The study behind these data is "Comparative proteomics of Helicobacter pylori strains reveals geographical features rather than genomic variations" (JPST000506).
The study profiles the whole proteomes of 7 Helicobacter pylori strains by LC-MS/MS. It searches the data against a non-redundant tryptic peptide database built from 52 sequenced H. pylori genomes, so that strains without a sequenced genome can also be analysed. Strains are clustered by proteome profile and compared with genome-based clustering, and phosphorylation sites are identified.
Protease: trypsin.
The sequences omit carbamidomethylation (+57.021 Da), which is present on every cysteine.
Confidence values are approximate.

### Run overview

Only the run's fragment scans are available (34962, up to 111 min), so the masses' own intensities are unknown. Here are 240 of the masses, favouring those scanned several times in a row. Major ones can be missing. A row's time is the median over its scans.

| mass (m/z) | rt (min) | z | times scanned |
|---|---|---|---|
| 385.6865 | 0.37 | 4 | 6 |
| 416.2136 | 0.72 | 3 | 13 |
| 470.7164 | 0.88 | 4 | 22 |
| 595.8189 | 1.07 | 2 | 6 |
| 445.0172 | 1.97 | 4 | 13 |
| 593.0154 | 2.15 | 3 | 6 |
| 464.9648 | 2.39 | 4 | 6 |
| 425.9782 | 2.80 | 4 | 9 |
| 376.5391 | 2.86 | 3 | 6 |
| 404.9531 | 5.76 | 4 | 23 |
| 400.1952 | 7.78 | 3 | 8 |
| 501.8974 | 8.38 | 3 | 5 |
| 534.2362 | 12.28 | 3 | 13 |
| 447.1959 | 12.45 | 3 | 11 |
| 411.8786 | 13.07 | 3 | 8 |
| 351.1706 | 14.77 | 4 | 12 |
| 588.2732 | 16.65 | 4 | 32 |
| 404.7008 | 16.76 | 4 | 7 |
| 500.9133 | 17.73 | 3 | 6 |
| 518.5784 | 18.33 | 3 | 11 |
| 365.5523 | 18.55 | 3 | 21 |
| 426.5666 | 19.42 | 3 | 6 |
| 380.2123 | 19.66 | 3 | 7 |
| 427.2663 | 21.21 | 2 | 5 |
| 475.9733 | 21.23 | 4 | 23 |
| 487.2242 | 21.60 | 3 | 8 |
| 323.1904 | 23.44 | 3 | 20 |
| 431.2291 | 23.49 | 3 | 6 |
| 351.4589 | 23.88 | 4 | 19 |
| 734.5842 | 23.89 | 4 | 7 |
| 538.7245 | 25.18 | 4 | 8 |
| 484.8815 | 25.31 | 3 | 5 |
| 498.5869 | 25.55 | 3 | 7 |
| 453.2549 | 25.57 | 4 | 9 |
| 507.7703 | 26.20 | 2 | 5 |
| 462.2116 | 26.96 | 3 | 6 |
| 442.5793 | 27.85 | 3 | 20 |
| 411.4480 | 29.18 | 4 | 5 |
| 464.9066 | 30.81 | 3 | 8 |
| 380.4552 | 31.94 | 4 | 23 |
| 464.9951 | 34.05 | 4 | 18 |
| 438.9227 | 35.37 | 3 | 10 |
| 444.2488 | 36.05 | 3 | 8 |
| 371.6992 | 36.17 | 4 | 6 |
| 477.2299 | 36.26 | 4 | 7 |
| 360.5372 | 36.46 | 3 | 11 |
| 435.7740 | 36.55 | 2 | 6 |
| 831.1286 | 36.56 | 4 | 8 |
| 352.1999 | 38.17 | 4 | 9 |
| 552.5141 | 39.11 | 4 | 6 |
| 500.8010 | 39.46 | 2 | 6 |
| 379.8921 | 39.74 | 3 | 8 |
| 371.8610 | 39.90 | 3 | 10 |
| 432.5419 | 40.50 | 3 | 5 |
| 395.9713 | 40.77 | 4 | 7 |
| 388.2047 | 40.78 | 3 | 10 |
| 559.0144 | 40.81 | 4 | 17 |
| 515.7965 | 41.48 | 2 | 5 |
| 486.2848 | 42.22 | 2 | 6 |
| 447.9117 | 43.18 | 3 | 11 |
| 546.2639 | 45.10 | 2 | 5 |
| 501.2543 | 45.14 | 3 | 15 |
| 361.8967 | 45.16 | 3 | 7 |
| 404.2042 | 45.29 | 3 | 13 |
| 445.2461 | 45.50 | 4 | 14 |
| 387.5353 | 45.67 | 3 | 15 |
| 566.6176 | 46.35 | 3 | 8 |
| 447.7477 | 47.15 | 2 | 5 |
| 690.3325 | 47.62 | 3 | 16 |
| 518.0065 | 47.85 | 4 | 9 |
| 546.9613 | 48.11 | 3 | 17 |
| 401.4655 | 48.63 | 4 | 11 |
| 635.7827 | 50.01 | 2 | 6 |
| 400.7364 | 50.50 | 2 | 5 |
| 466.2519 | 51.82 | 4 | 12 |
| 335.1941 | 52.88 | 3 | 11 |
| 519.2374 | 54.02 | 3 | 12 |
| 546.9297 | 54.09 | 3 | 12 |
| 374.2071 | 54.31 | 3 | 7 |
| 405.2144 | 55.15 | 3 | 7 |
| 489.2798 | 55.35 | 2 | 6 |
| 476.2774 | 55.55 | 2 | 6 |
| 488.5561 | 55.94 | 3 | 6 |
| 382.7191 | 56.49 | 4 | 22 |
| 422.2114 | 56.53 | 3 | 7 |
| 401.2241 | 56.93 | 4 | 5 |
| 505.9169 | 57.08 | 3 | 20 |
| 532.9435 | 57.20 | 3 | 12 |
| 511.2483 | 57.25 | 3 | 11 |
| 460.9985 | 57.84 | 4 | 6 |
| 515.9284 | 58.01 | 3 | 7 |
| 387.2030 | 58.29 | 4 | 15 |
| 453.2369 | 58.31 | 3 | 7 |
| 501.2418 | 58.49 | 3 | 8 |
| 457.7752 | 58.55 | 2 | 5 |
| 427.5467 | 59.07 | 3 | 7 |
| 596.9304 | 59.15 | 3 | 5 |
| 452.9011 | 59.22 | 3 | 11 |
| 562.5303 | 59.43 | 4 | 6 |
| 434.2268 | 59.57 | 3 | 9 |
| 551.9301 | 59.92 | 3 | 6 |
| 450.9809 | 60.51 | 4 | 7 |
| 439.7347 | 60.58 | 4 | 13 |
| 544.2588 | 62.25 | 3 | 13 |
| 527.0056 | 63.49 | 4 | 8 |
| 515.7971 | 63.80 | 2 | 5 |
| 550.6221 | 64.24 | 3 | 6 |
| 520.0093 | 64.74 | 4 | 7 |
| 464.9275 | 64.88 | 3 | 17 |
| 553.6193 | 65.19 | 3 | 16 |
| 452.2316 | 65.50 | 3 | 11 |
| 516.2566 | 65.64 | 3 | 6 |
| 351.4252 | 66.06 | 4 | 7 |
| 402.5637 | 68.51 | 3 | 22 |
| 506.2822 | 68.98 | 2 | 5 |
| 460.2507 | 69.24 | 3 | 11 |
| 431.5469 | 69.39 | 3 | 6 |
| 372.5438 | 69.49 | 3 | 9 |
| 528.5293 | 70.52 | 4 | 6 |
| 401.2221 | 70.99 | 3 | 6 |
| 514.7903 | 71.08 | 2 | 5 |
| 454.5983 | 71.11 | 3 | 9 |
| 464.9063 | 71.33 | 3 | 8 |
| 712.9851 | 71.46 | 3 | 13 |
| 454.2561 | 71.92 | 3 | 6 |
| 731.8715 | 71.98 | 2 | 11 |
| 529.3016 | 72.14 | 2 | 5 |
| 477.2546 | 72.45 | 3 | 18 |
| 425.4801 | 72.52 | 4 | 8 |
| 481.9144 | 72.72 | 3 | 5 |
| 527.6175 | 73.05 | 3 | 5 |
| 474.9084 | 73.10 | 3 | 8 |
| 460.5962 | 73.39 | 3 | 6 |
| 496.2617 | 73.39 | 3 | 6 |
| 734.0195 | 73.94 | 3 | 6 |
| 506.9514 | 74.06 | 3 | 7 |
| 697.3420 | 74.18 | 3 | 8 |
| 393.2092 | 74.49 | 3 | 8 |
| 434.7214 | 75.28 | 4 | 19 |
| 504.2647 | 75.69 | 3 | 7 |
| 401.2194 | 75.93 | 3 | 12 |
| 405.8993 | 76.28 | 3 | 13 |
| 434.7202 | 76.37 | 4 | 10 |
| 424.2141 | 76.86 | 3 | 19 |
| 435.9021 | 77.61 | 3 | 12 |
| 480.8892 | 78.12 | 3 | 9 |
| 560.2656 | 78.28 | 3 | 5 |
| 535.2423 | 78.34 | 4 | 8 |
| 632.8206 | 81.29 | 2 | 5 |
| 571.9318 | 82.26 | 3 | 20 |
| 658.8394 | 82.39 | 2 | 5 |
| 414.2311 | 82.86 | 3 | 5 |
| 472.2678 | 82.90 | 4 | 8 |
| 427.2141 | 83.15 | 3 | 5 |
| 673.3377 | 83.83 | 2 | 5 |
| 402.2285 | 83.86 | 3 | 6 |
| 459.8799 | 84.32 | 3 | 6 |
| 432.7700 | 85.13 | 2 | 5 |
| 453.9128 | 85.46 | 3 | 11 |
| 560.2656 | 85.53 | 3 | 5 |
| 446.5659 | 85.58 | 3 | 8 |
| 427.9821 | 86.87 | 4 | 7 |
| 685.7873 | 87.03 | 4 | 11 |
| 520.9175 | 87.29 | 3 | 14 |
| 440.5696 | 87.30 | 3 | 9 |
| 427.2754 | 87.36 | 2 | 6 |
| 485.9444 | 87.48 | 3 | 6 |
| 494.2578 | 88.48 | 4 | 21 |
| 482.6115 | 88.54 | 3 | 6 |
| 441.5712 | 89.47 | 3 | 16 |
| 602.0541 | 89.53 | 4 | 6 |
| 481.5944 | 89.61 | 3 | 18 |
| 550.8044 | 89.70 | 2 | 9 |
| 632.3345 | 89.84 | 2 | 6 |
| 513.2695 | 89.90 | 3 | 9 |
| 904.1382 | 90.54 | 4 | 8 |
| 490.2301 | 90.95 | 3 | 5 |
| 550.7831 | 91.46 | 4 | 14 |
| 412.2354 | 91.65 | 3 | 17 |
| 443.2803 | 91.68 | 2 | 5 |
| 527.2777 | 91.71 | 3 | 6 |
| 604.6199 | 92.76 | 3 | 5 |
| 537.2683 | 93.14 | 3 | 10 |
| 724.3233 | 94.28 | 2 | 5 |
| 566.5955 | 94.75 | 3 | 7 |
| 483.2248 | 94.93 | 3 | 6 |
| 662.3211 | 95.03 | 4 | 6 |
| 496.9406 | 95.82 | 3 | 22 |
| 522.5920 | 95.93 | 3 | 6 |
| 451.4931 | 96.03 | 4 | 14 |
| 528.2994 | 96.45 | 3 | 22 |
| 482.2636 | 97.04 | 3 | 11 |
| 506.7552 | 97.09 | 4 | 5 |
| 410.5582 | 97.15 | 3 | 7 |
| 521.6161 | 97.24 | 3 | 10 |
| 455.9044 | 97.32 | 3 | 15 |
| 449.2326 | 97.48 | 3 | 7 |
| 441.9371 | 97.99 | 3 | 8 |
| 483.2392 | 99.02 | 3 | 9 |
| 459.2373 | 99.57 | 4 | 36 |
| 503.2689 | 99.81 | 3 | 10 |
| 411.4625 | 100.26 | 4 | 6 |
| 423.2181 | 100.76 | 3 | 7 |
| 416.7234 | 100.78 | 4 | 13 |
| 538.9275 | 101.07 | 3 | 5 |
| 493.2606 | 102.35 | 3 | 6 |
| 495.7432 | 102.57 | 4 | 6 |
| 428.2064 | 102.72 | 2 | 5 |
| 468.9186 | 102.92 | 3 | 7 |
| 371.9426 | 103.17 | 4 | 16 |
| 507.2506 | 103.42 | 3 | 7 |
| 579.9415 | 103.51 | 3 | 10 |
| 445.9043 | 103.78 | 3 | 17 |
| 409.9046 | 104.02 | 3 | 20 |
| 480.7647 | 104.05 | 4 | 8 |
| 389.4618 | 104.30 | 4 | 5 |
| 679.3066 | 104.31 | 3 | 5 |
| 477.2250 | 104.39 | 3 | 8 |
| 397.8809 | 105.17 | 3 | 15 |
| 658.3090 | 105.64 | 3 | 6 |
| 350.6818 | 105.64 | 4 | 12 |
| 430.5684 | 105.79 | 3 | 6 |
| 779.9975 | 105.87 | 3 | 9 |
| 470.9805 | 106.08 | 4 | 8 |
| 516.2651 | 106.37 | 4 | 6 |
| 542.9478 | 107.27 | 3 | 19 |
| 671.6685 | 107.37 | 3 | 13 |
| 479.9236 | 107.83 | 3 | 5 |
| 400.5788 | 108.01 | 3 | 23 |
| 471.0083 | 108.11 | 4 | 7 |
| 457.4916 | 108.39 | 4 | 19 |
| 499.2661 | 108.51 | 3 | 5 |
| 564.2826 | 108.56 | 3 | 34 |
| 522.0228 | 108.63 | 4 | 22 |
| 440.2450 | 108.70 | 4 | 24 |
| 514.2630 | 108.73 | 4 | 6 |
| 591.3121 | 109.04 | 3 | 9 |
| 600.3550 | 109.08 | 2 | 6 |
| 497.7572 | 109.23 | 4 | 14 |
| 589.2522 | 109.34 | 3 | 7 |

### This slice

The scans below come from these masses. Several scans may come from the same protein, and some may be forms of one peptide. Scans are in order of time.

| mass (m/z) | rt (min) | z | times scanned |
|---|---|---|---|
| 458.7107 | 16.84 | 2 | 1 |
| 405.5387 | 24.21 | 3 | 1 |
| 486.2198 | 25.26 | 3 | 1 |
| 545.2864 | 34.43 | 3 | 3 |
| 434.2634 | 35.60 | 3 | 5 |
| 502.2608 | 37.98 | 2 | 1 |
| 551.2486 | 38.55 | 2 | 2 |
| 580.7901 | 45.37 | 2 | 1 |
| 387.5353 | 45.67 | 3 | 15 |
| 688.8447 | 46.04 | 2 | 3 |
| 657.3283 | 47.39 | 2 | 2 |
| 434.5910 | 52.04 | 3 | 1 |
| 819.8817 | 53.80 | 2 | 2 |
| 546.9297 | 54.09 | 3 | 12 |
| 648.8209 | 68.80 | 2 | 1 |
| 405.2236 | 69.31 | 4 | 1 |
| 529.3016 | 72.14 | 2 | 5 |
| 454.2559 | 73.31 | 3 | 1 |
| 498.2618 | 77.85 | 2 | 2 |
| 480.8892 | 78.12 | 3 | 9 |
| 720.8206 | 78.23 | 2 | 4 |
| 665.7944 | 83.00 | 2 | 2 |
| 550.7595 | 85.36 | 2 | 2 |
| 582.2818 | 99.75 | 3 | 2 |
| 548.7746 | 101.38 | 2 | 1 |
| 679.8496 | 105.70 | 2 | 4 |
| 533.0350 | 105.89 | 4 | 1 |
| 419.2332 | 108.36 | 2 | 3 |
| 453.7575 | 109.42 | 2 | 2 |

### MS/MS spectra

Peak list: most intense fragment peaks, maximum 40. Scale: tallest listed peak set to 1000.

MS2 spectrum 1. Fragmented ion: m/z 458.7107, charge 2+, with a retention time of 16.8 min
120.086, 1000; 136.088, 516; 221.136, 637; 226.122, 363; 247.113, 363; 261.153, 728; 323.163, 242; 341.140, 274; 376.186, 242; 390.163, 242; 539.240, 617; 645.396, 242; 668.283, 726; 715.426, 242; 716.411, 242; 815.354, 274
First choice: TFEYN[Deamidated]NK
Confidence: 95%
From: TonB-dependent receptor (F7218_02900, A0A7K1P045)
Peak identities: y2 261.153, y4 539.240, y5 668.283, y6 815.354

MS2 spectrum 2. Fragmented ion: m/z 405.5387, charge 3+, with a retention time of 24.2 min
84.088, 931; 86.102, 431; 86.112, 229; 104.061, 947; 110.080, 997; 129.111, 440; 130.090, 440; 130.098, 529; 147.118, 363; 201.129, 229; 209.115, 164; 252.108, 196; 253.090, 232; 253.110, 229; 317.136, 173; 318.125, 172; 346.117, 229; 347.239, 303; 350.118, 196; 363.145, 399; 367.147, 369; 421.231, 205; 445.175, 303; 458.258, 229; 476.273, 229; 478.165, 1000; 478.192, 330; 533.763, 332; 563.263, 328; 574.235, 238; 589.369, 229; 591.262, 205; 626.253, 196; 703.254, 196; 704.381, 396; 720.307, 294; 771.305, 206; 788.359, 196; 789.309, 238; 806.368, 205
First choice: MQNHDLESIK
Confidence: 90%
From: FKBP-type peptidyl-prolyl cis-trans isomerase SlyD (slyD, Q9ZK89)
Peak identities: y4 476.273, y6 704.381, y7 2+ 421.231, b8 2+ 478.192, y4-H2O 458.258, y9-NH3 2+ 533.763

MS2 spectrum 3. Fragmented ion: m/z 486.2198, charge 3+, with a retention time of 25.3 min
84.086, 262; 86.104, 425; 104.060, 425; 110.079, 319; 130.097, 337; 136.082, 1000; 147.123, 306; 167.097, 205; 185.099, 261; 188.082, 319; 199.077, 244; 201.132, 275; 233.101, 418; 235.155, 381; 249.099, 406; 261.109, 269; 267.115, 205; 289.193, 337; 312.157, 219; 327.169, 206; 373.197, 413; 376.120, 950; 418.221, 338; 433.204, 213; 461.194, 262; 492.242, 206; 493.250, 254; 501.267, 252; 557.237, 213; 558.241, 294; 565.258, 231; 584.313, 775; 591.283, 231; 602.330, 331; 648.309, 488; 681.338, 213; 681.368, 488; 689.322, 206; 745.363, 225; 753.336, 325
First choice: MEDLNTSTM[Oxidation]EAAK
Confidence: 90%
From: Large ribosomal subunit protein uL11 (rplK, P66052)
Peak identities: y5 565.258, y7 753.336, b3 376.120, y5-CH4SO 501.267, y6-H2O 648.309

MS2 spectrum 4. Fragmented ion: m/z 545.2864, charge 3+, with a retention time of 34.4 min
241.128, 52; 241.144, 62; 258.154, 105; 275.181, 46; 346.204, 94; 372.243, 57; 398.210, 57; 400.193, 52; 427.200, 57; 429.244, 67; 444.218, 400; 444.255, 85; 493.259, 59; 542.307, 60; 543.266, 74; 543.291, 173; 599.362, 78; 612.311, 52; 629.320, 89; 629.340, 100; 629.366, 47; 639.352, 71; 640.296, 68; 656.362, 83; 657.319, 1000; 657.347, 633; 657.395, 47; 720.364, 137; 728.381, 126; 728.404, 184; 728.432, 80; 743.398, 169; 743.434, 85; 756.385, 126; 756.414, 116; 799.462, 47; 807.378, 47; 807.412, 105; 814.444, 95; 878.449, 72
First choice: TRADVNVASGGLM[Oxidation]AQK
Confidence: 99%
From: TonB-dependent receptor (F7218_02900, A0A7K1P045)
Peak identities: y3 346.204, y7 720.364, y8 807.412, y9 878.449, b2 258.154, b4 444.218, b5 543.291, b6 657.319, b7 756.414, y4-CH4SO 429.244, y8-CH4SO 743.398, y9-CH4SO 814.444, b2-NH3 241.128, b4-NH3 427.200, b6-NH3 640.296, a7 728.404

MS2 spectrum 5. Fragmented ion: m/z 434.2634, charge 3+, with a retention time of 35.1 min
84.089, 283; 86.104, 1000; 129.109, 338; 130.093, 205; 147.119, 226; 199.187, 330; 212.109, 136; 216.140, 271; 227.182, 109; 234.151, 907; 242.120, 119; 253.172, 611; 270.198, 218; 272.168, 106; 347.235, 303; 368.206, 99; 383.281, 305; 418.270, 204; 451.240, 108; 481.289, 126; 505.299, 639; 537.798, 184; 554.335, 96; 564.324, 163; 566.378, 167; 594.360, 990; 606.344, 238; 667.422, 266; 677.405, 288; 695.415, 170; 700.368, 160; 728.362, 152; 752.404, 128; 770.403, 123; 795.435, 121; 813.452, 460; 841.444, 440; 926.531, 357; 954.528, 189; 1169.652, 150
First choice: LLRPNTTSALSK
Confidence: 99%
From: TonB-dependent receptor (F7218_02900, A0A7K1P045)
Peak identities: y3 347.235, y4 418.270, y5 505.299, y6 606.344, y10 2+ 537.798, b3 383.281, b6 695.415, b9 954.528, y9-NH3 2+ 451.240, y11-H2O 1169.652, b6-H2O 677.405, a6 667.422, RPN internal 368.206, LRPN internal 481.289

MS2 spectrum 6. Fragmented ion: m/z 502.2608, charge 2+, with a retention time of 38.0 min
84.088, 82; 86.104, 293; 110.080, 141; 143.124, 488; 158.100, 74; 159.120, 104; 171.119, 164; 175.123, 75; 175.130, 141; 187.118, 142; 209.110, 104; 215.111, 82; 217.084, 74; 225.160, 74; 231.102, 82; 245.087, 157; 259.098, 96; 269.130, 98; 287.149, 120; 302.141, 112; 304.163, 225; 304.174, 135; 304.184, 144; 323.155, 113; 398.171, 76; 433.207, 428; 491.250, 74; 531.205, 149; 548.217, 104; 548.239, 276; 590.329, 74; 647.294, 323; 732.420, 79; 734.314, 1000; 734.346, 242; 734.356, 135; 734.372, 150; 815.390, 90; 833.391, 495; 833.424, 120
First choice: GIVSVDEER
Confidence: 99%
From: Type I glyceraldehyde-3-phosphate dehydrogenase (B0X64_07635, A0A4Y4XI64)
Peak identities: y1 175.123, y2 304.163, y3 433.207, y4 548.239, y5 647.294, y6 734.346, y7 833.391, y4-NH3 531.205, y7-H2O 815.390

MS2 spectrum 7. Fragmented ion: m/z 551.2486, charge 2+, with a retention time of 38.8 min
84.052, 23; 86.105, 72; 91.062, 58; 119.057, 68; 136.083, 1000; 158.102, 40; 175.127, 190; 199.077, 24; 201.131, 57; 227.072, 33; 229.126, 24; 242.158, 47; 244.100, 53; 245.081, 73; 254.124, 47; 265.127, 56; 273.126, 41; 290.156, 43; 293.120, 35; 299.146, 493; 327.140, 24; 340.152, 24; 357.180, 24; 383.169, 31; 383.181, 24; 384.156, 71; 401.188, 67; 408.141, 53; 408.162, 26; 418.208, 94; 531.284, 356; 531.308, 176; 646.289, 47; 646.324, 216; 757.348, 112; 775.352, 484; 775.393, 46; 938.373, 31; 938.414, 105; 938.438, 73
First choice: YYEDIQDR
Confidence: 99%
From: a variant or close relative of Transglycosylase SLT domain-containing protein (HGK51_04745, A0ABD7CCM2)
Peak identities: y3 418.208, y4 531.284, y5 646.324, y6 775.352, y7 938.414, b2 327.140, y6-H2O 757.348, DIQ internal 357.180, YED internal 408.141

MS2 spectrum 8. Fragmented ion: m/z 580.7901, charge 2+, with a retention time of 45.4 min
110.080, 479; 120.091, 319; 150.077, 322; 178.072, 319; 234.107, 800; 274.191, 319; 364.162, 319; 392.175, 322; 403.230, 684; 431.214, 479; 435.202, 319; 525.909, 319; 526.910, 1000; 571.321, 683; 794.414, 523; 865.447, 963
First choice: GHTAYLDEVR
Confidence: 90%
From: HP0268 domain-containing protein (B0X56_02555, A0A024C420)
Peak identities: y2 274.191, y3 403.230, y6 794.414, y7 865.447

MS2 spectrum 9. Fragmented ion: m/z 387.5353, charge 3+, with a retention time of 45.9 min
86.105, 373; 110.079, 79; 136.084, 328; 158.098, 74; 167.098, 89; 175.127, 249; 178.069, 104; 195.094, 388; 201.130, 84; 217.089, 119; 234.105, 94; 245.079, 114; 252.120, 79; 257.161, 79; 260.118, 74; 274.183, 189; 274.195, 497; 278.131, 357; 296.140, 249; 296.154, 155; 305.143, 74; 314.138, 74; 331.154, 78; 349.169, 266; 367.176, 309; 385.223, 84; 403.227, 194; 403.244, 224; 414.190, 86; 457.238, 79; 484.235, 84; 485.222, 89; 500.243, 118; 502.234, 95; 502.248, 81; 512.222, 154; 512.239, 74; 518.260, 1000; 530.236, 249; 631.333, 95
First choice: GHTAYLDEVR
Confidence: 99%
From: HP0268 domain-containing protein (B0X56_02555, A0A024C420)
Peak identities: y2 274.183, y3 403.227, y4 518.260, y5 631.333, b3 296.140, b4 367.176, b5 530.236, y2-NH3 257.161, y3-H2O 385.223, y4-H2O 500.243, b4-H2O 349.169, b5-H2O 512.222

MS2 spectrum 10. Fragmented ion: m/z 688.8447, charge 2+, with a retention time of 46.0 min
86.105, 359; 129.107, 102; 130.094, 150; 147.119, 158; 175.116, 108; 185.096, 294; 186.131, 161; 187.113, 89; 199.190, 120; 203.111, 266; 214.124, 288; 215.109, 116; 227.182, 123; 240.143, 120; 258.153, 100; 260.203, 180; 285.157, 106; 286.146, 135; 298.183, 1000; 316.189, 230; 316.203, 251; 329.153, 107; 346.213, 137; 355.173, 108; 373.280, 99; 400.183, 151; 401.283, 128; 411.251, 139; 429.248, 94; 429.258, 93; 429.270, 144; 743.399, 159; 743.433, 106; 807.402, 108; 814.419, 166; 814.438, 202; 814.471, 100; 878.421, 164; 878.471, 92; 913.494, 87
First choice: ADVNVASGGLM[Oxidation]AQK
Confidence: 60%
Other contenders: something else [40%]
From: TonB-dependent receptor (F7218_02900, A0A7K1P045), if the peptide is right
Peak identities: y3 346.213, y8 807.402, b4 400.183, y4-CH4SO 429.248, y8-CH4SO 743.399, y9-CH4SO 814.438

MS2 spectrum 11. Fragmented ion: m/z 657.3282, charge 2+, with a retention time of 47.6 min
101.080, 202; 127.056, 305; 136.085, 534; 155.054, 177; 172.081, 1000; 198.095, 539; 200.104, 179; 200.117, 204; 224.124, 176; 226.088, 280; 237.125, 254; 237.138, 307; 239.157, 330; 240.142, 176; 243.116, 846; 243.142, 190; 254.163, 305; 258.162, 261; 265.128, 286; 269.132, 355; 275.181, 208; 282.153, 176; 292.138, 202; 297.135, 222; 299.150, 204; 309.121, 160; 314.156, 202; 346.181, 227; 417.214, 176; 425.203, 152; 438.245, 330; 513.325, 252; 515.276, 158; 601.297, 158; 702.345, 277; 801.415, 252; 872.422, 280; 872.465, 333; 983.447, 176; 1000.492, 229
First choice: GNAAQAVTYYQK
Confidence: 90%
From: a variant or close relative of Putative beta-lactamase HcpE (hcpE, O25021)
Peak identities: y4 601.297, y5 702.345, y6 801.415

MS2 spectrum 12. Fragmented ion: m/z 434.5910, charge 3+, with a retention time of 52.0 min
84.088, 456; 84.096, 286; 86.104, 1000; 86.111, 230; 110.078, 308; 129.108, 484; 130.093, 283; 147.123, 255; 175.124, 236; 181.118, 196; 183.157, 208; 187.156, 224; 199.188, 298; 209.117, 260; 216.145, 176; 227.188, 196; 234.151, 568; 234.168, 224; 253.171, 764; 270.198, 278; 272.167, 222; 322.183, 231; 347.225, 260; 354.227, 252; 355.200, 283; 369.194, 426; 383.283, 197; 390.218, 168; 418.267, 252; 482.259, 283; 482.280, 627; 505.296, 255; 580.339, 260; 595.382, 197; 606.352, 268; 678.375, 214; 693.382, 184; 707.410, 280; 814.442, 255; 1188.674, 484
First choice: LLRPNTTSALSK at M+1
Confidence: 55%
Other contenders: LLRPN[Deamidated]TTSALSK [35%]; something else [10%]
From: TonB-dependent receptor (F7218_02900, A0A7K1P045)
Peak identities for the first candidate: y3 347.225, y4 418.267, y5 505.296, y6 606.352, b3 383.283, b7-NH3 2+ 390.218

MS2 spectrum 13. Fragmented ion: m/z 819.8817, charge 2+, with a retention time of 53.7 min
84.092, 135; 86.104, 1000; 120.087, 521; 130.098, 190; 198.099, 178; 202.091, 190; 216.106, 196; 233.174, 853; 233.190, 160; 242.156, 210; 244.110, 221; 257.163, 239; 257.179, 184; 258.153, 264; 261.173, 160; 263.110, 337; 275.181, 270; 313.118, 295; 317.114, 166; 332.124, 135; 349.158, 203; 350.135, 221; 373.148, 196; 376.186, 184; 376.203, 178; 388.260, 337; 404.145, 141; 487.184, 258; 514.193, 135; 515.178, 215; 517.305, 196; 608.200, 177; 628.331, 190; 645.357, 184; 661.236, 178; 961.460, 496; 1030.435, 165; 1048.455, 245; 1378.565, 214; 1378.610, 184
First choice: IFDSQSSNDQELQK
Confidence: 90%
From: Transglycosylase SLT domain-containing protein (HGK51_04745, A0ABD7CCM2)
Peak identities: y3 388.260, y4 517.305, y5 645.357, y8 961.460, y12 1378.610, b3 376.186, y2-H2O 257.163, y5-NH3 628.331

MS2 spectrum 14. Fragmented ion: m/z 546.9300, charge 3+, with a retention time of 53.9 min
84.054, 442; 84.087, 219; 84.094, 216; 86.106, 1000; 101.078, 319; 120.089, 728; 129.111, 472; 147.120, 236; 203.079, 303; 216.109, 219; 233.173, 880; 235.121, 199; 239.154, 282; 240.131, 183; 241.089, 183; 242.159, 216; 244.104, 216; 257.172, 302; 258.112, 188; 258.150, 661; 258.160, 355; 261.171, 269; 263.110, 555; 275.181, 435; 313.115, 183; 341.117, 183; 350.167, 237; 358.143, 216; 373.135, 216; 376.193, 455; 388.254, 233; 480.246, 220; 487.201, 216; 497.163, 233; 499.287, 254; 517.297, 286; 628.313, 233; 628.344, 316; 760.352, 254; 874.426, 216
Same neutral mass as scan 13, in a different charge state and at about the same time. The peaks in common include scan 13's b3, y3 and y4.
First choice: IFDSQSSNDQELQK
Confidence: 90%
From: Transglycosylase SLT domain-containing protein (HGK51_04745, A0ABD7CCM2)
Peak identities: y3 388.254, y4 517.297, y7 874.426, b3 376.193, y2-NH3 258.150, y4-H2O 499.287

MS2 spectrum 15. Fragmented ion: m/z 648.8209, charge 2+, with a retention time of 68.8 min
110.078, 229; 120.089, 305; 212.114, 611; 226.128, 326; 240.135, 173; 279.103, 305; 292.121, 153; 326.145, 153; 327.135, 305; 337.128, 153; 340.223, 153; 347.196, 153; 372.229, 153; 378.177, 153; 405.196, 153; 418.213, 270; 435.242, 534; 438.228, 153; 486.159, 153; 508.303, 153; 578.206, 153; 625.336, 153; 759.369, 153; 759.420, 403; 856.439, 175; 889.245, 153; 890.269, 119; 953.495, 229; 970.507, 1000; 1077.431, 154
First choice: PNDPNGPGLPYR
Confidence: 90%
From: TonB-dependent receptor (F7218_02900, A0A7K1P045)
Peak identities: y3 435.242, y7 759.420, y9 970.507, b3 327.135, y3-NH3 418.213, y8-NH3 856.439, y9-NH3 953.495, NGPG internal 326.145

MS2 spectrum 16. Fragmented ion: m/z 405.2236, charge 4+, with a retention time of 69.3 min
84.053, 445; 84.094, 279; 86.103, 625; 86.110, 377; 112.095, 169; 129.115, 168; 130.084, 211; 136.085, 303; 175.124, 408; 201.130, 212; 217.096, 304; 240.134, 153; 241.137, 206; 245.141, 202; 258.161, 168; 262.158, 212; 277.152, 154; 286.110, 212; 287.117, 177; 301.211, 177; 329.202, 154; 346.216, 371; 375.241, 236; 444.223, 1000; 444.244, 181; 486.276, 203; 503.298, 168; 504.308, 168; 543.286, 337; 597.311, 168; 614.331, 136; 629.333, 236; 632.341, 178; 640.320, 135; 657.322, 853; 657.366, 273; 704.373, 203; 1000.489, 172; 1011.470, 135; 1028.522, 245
Against scan 4, this peptide measures about 15.97 Da lighter. Recurring here: that scan's b2, b4, b5 and b6.
First choice: TRADVNVASGGLMAQK
Confidence: 90%
From: TonB-dependent receptor (F7218_02900, A0A7K1P045)
Peak identities: y7 704.373, b2 258.161, b4 444.223, b5 543.286, b6 657.322, b11 1028.522, y1-NH3 130.084, b11-NH3 1011.470, a6 629.333, imm(R) 129.115

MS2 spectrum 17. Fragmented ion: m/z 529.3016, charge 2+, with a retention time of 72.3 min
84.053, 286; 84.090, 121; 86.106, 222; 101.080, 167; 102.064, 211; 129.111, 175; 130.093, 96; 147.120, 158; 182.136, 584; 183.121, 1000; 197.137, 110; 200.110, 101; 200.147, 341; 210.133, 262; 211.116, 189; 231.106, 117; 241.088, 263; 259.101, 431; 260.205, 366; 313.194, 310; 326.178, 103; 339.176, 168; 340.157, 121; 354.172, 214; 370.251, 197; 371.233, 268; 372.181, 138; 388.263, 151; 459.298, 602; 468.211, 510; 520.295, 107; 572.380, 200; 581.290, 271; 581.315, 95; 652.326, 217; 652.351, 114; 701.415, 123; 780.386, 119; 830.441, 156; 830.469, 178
First choice: QVEEIAQLK
Confidence: 99%
From: Large ribosomal subunit protein uL11 (rplK, P66052)
Peak identities: y3 388.263, y4 459.298, y5 572.380, y6 701.415, y7 830.469, y3-H2O 370.251, y3-NH3 371.233, b3-H2O 339.176, b3-NH3 340.157, b4-H2O 468.211, b5-H2O 581.290, b6-H2O 652.326, b7-H2O 780.386, p-H2O 2+ 520.295, EEI-H2O internal 354.172, EEI internal 372.181

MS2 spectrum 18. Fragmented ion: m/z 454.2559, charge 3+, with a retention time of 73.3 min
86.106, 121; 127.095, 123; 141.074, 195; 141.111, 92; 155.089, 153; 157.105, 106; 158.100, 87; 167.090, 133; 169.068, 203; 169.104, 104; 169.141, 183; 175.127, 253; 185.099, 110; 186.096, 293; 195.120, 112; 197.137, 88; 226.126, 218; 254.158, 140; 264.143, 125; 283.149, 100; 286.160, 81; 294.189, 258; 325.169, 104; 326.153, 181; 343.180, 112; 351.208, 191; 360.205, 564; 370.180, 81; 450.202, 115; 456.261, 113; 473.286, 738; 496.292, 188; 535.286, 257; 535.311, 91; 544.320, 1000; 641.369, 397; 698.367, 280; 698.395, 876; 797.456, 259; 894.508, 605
First choice: ANPSPPVGPALGQR
Confidence: 99%
From: Large ribosomal subunit protein uL11 (rplK, P66052)
Peak identities: y3 360.205, y4 473.286, y5 544.320, y6 641.369, y7 698.395, y8 797.456, y9 894.508, y10 2+ 496.292, y4-NH3 456.261, b5-NH3 450.202, PSPPVG internal 535.286

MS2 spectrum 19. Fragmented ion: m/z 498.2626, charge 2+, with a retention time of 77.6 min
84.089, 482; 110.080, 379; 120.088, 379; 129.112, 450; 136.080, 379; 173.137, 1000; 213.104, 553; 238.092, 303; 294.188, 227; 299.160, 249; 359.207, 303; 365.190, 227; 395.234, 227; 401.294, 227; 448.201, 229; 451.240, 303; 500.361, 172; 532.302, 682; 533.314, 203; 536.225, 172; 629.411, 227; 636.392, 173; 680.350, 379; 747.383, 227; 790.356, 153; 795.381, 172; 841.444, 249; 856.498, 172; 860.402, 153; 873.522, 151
First choice: SIDPTSTFK
Confidence: 90%
From: a variant or close relative of tRNA dimethylallyltransferase (miaA, Q9ZJJ7)
Peak identities: y3 395.234, y6 680.350, y7 795.381

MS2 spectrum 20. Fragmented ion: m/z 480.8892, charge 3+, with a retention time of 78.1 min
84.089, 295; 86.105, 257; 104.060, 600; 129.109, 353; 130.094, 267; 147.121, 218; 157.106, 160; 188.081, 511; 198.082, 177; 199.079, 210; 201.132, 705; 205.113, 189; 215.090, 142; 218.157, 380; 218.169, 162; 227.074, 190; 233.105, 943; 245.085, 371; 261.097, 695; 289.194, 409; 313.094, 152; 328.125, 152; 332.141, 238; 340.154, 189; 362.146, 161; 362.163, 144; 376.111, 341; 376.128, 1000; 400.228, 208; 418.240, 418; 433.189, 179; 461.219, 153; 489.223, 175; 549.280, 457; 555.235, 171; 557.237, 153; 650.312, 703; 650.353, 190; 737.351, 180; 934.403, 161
Against scan 3, the neutral mass is about 15.99 Da lighter. Recurring here: scan 3's b3. Shifted by that mass: scan 3's y5 to 549.280, y7 to 737.351.
First choice: MEDLNTSTMEAAK
Confidence: 90%
From: Large ribosomal subunit protein uL11 (rplK, P66052)
Peak identities: y5 549.280, y6 650.312, y7 737.351, b3 376.111

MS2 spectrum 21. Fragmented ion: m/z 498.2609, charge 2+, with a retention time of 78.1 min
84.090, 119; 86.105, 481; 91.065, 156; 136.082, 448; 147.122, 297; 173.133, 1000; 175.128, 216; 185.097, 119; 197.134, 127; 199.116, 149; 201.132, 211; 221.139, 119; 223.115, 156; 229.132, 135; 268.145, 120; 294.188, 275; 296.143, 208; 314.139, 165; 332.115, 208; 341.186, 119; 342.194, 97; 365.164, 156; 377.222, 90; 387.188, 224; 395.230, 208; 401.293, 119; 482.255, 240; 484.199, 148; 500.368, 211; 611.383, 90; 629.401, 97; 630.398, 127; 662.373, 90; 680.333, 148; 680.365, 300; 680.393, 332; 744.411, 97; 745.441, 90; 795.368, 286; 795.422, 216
First choice: SIDPTSTFK
Confidence: 90%
From: a variant or close relative of tRNA dimethylallyltransferase (miaA, Q9ZJJ7)
Peak identities: y3 395.230, y4 482.255, y6 680.365, y3-H2O 377.222

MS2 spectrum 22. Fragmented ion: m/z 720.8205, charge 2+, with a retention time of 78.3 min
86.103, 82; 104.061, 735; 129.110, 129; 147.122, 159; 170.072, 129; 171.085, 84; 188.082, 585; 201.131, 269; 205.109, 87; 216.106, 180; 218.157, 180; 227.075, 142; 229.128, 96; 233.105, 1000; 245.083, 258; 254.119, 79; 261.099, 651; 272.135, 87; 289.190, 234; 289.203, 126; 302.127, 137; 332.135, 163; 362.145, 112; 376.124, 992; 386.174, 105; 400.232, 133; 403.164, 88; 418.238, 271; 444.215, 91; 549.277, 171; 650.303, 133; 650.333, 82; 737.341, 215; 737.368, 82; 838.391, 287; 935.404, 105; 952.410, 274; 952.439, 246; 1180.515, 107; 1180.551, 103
First choice: MEDLNTSTMEAAK
Confidence: 99%
From: Large ribosomal subunit protein uL11 (rplK, P66052)
Peak identities: y3 289.190, y5 549.277, y7 737.341, y8 838.391, y9 952.439, y11 1180.551, b3 376.124, y9-NH3 935.404, MEAA internal 403.164

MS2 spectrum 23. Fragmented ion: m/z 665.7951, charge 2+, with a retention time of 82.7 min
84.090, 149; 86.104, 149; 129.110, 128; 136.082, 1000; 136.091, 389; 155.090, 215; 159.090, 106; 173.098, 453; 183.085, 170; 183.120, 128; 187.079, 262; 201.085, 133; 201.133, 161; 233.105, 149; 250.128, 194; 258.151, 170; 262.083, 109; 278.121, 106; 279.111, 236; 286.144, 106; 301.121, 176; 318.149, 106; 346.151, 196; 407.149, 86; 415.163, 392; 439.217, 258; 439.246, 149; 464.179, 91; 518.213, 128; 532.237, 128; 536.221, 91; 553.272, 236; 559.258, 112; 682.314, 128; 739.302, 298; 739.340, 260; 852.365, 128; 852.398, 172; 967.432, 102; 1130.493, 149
First choice: EAYDLGENYEK
Confidence: 99%
From: a variant or close relative of Adenylosuccinate synthetase (purA, P56137)
Peak identities: y3 439.217, y4 553.272, y5 682.314, y6 739.340, y7 852.398, y8 967.432, y9 1130.493, b2 201.085

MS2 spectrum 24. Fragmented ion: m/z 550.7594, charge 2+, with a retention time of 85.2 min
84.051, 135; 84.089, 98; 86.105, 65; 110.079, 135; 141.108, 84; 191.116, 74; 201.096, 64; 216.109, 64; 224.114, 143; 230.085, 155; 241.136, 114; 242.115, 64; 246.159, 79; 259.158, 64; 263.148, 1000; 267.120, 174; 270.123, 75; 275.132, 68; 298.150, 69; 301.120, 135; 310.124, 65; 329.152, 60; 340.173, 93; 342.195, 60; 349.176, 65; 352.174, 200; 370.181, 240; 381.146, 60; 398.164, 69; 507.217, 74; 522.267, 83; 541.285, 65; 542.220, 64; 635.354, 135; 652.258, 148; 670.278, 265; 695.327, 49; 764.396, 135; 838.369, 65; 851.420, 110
First choice: ANDPGSQPAPF
Confidence: 85%
Other contenders: something else [15%]
From: TonB-dependent receptor (F7218_02900, A0A7K1P045)
Peak identities: b4 398.164, b6 542.220, b7 670.278, b9 838.369, b4-NH3 381.146

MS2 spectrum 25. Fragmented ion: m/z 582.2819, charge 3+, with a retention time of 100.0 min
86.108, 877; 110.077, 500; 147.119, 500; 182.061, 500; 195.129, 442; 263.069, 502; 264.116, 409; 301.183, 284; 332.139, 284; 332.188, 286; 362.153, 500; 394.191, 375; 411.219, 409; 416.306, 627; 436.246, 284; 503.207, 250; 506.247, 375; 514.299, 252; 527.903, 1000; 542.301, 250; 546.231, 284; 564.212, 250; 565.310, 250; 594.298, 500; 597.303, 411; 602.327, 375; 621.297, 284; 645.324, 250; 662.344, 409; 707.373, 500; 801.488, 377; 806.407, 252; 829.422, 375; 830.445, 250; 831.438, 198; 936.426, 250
First choice: no confident match

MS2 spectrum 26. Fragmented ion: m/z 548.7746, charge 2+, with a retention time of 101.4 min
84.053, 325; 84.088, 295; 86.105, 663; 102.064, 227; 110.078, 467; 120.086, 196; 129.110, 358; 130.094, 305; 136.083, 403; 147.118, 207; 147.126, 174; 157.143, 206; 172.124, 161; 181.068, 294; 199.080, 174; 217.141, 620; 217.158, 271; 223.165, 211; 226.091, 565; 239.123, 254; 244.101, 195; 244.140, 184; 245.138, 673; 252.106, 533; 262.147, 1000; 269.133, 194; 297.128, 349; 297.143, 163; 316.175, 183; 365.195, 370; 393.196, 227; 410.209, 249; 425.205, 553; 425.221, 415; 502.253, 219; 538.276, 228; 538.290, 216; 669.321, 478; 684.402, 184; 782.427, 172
First choice: ENAIMIYDK
Confidence: 45%
Other contenders: ENALMIYDK [45%]
From: Putative beta-lactamase HcpE (hcpE, O25021)
Peak identities for the first candidate: y3 425.205, y4 538.290, y5 669.321, y6 782.427, b4-H2O 410.209

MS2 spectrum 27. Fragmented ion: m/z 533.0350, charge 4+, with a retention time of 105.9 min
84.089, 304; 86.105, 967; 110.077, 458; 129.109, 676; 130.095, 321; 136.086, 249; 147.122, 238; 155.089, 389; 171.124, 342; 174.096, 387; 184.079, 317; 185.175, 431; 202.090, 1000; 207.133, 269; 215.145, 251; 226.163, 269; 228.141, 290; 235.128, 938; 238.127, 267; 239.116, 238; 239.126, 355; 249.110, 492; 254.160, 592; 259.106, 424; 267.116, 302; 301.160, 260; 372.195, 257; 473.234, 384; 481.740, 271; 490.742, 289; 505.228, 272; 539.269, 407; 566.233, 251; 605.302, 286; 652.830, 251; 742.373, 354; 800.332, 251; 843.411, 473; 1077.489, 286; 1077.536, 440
First choice: NSGITPGVVLNPHTHEESIK
Confidence: 45%
Other contenders: NSGITPGVVLNPHTHEESLK [45%]
From: Ribulose-phosphate 3-epimerase (rpe, A0AAW9KDT8)
Peak identities for the first candidate: y5 605.302, y6 742.373, y7 843.411, y8 2+ 490.742, y9 1077.536, y9 2+ 539.269, y11 2+ 652.830, b3 259.106, b4 372.195, b5 473.234, y8-H2O 2+ 481.740

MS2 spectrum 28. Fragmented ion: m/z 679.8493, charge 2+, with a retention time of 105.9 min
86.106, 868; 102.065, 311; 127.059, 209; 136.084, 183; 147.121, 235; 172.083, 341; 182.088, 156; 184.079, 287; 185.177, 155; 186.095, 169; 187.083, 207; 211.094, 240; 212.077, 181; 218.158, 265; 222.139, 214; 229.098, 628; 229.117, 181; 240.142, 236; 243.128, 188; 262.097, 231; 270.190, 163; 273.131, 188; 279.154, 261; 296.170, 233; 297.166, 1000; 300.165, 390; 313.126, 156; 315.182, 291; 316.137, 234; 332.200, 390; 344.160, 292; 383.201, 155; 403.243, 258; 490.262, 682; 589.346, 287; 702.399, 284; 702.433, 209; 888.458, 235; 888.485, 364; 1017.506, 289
First choice: GNGLEGELVSANAK
Confidence: 90%
From: DNA ligase (ligA, O25336)
Peak identities: y5 490.262, y9 888.485, y10 1017.506, b3 229.098

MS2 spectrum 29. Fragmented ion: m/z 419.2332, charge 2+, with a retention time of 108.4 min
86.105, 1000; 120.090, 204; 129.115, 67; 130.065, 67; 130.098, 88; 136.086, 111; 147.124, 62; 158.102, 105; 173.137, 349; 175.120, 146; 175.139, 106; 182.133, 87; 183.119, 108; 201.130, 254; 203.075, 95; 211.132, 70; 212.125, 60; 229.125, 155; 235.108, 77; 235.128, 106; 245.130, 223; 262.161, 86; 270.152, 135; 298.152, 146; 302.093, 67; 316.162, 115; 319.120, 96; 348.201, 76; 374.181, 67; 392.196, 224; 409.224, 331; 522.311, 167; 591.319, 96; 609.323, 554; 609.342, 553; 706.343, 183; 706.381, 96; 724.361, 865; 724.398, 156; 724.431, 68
First choice: IDSLFSR
Confidence: 99%
From: Flagellar assembly factor FliW (fliW1, A0AAD1G3J8)
Peak identities: y1 175.120, y3 409.224, y4 522.311, y5 609.342, y6 724.361, b2 229.125, y2-NH3 245.130, y3-NH3 392.196, y5-H2O 591.319, y6-H2O 706.343, imm(R) 129.115

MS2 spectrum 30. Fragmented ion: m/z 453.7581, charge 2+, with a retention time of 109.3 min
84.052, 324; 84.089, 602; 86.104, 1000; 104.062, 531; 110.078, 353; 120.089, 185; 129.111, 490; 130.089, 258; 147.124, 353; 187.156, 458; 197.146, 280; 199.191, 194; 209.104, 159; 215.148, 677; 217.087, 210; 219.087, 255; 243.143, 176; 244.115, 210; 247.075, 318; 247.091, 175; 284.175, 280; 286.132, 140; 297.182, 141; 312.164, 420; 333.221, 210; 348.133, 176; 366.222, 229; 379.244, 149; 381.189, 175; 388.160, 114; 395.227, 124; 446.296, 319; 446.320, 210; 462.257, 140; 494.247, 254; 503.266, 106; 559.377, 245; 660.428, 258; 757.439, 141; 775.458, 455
First choice: MDTILSVK
Confidence: 99%
From: 23S rRNA (Guanosine(2251)-2'-O)-methyltransferase RlmB (rlmB, A0AAE7P4K0)
Peak identities: y4 446.296, y5 559.377, y6 660.428, y7 775.458, b2 247.075, y7-H2O 757.439

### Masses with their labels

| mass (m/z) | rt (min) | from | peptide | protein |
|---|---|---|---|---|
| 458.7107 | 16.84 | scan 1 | TFEYN[Deamidated]NK | TonB-dependent receptor (A0A7K1P045) |
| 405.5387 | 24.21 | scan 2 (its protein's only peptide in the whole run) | MQNHDLESIK | slyD (rests on one peptide) |
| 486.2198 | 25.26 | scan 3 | MEDLNTSTM[Oxidation]EAAK | rplK |
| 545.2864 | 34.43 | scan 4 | TRADVNVASGGLM[Oxidation]AQK | TonB-dependent receptor (A0A7K1P045) |
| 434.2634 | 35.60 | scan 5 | LLRPNTTSALSK | TonB-dependent receptor (A0A7K1P045) |
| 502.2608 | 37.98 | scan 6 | GIVSVDEER | Type I glyceraldehyde-3-phosphate dehydrogenase (A0A4Y4XI64) |
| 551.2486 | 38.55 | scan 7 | YYEDIQDR | a variant or close relative of Transglycosylase SLT domain-containing protein (A0ABD7CCM2) |
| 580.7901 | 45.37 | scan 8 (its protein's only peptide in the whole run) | GHTAYLDEVR | HP0268 domain-containing protein (A0A024C420) (rests on one peptide) |
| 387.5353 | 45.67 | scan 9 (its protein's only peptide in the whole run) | GHTAYLDEVR | HP0268 domain-containing protein (A0A024C420) (rests on one peptide) |
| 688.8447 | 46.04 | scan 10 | ADVNVASGGLM[Oxidation]AQK (uncertain) | TonB-dependent receptor (A0A7K1P045), if the peptide is right |
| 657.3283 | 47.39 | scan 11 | GNAAQAVTYYQK | a variant or close relative of hcpE |
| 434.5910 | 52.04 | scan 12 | LLRPNTTSALSK at M+1 (uncertain) | TonB-dependent receptor (A0A7K1P045) |
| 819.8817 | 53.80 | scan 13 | IFDSQSSNDQELQK | Transglycosylase SLT domain-containing protein (A0ABD7CCM2) |
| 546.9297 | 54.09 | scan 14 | IFDSQSSNDQELQK | Transglycosylase SLT domain-containing protein (A0ABD7CCM2) |
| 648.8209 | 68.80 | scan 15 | PNDPNGPGLPYR | TonB-dependent receptor (A0A7K1P045) |
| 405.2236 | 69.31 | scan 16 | TRADVNVASGGLMAQK | TonB-dependent receptor (A0A7K1P045) |
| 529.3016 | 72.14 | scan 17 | QVEEIAQLK | rplK |
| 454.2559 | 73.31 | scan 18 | ANPSPPVGPALGQR | rplK |
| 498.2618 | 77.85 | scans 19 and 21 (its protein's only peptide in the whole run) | SIDPTSTFK | a variant or close relative of miaA (rests on one peptide) |
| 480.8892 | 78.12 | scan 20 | MEDLNTSTMEAAK | rplK |
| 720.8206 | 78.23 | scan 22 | MEDLNTSTMEAAK | rplK |
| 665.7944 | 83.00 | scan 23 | EAYDLGENYEK | a variant or close relative of purA |
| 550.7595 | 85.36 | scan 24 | ANDPGSQPAPF | TonB-dependent receptor (A0A7K1P045) |
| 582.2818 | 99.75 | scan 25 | unlabelled | - |
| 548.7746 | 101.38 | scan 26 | ENAIMIYDK (I or L uncertain) | hcpE |
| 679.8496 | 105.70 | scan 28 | GNGLEGELVSANAK | ligA |
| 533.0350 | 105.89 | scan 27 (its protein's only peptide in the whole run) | NSGITPGVVLNPHTHEESIK (I or L uncertain) | rpe (rests on one peptide) |
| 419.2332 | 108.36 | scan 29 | IDSLFSR | fliW1 |
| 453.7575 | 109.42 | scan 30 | MDTILSVK | rlmB |

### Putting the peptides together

- Scans 1, 4, 5, 12, 15, 16 and 24: 5 peptides of TonB-dependent receptor (F7218_02900, A0A7K1P045). These scans cover residues 38-44, 66-81, 264-286 and 499-510 of its 863 residues. Scan 10 may belong here too.
- Scans 3, 17, 18, 20 and 22: 3 peptides of Large ribosomal subunit protein uL11 (rplK, P66052). These scans cover residues 18-31 and 104-125 of its 141 residues.
- Scans 7, 13 and 14: 2 peptides of Transglycosylase SLT domain-containing protein (HGK51_04745, A0ABD7CCM2) or of its close relatives.
- Scans 11 and 26: 2 peptides of Putative beta-lactamase HcpE (hcpE, O25021) or of its close relatives.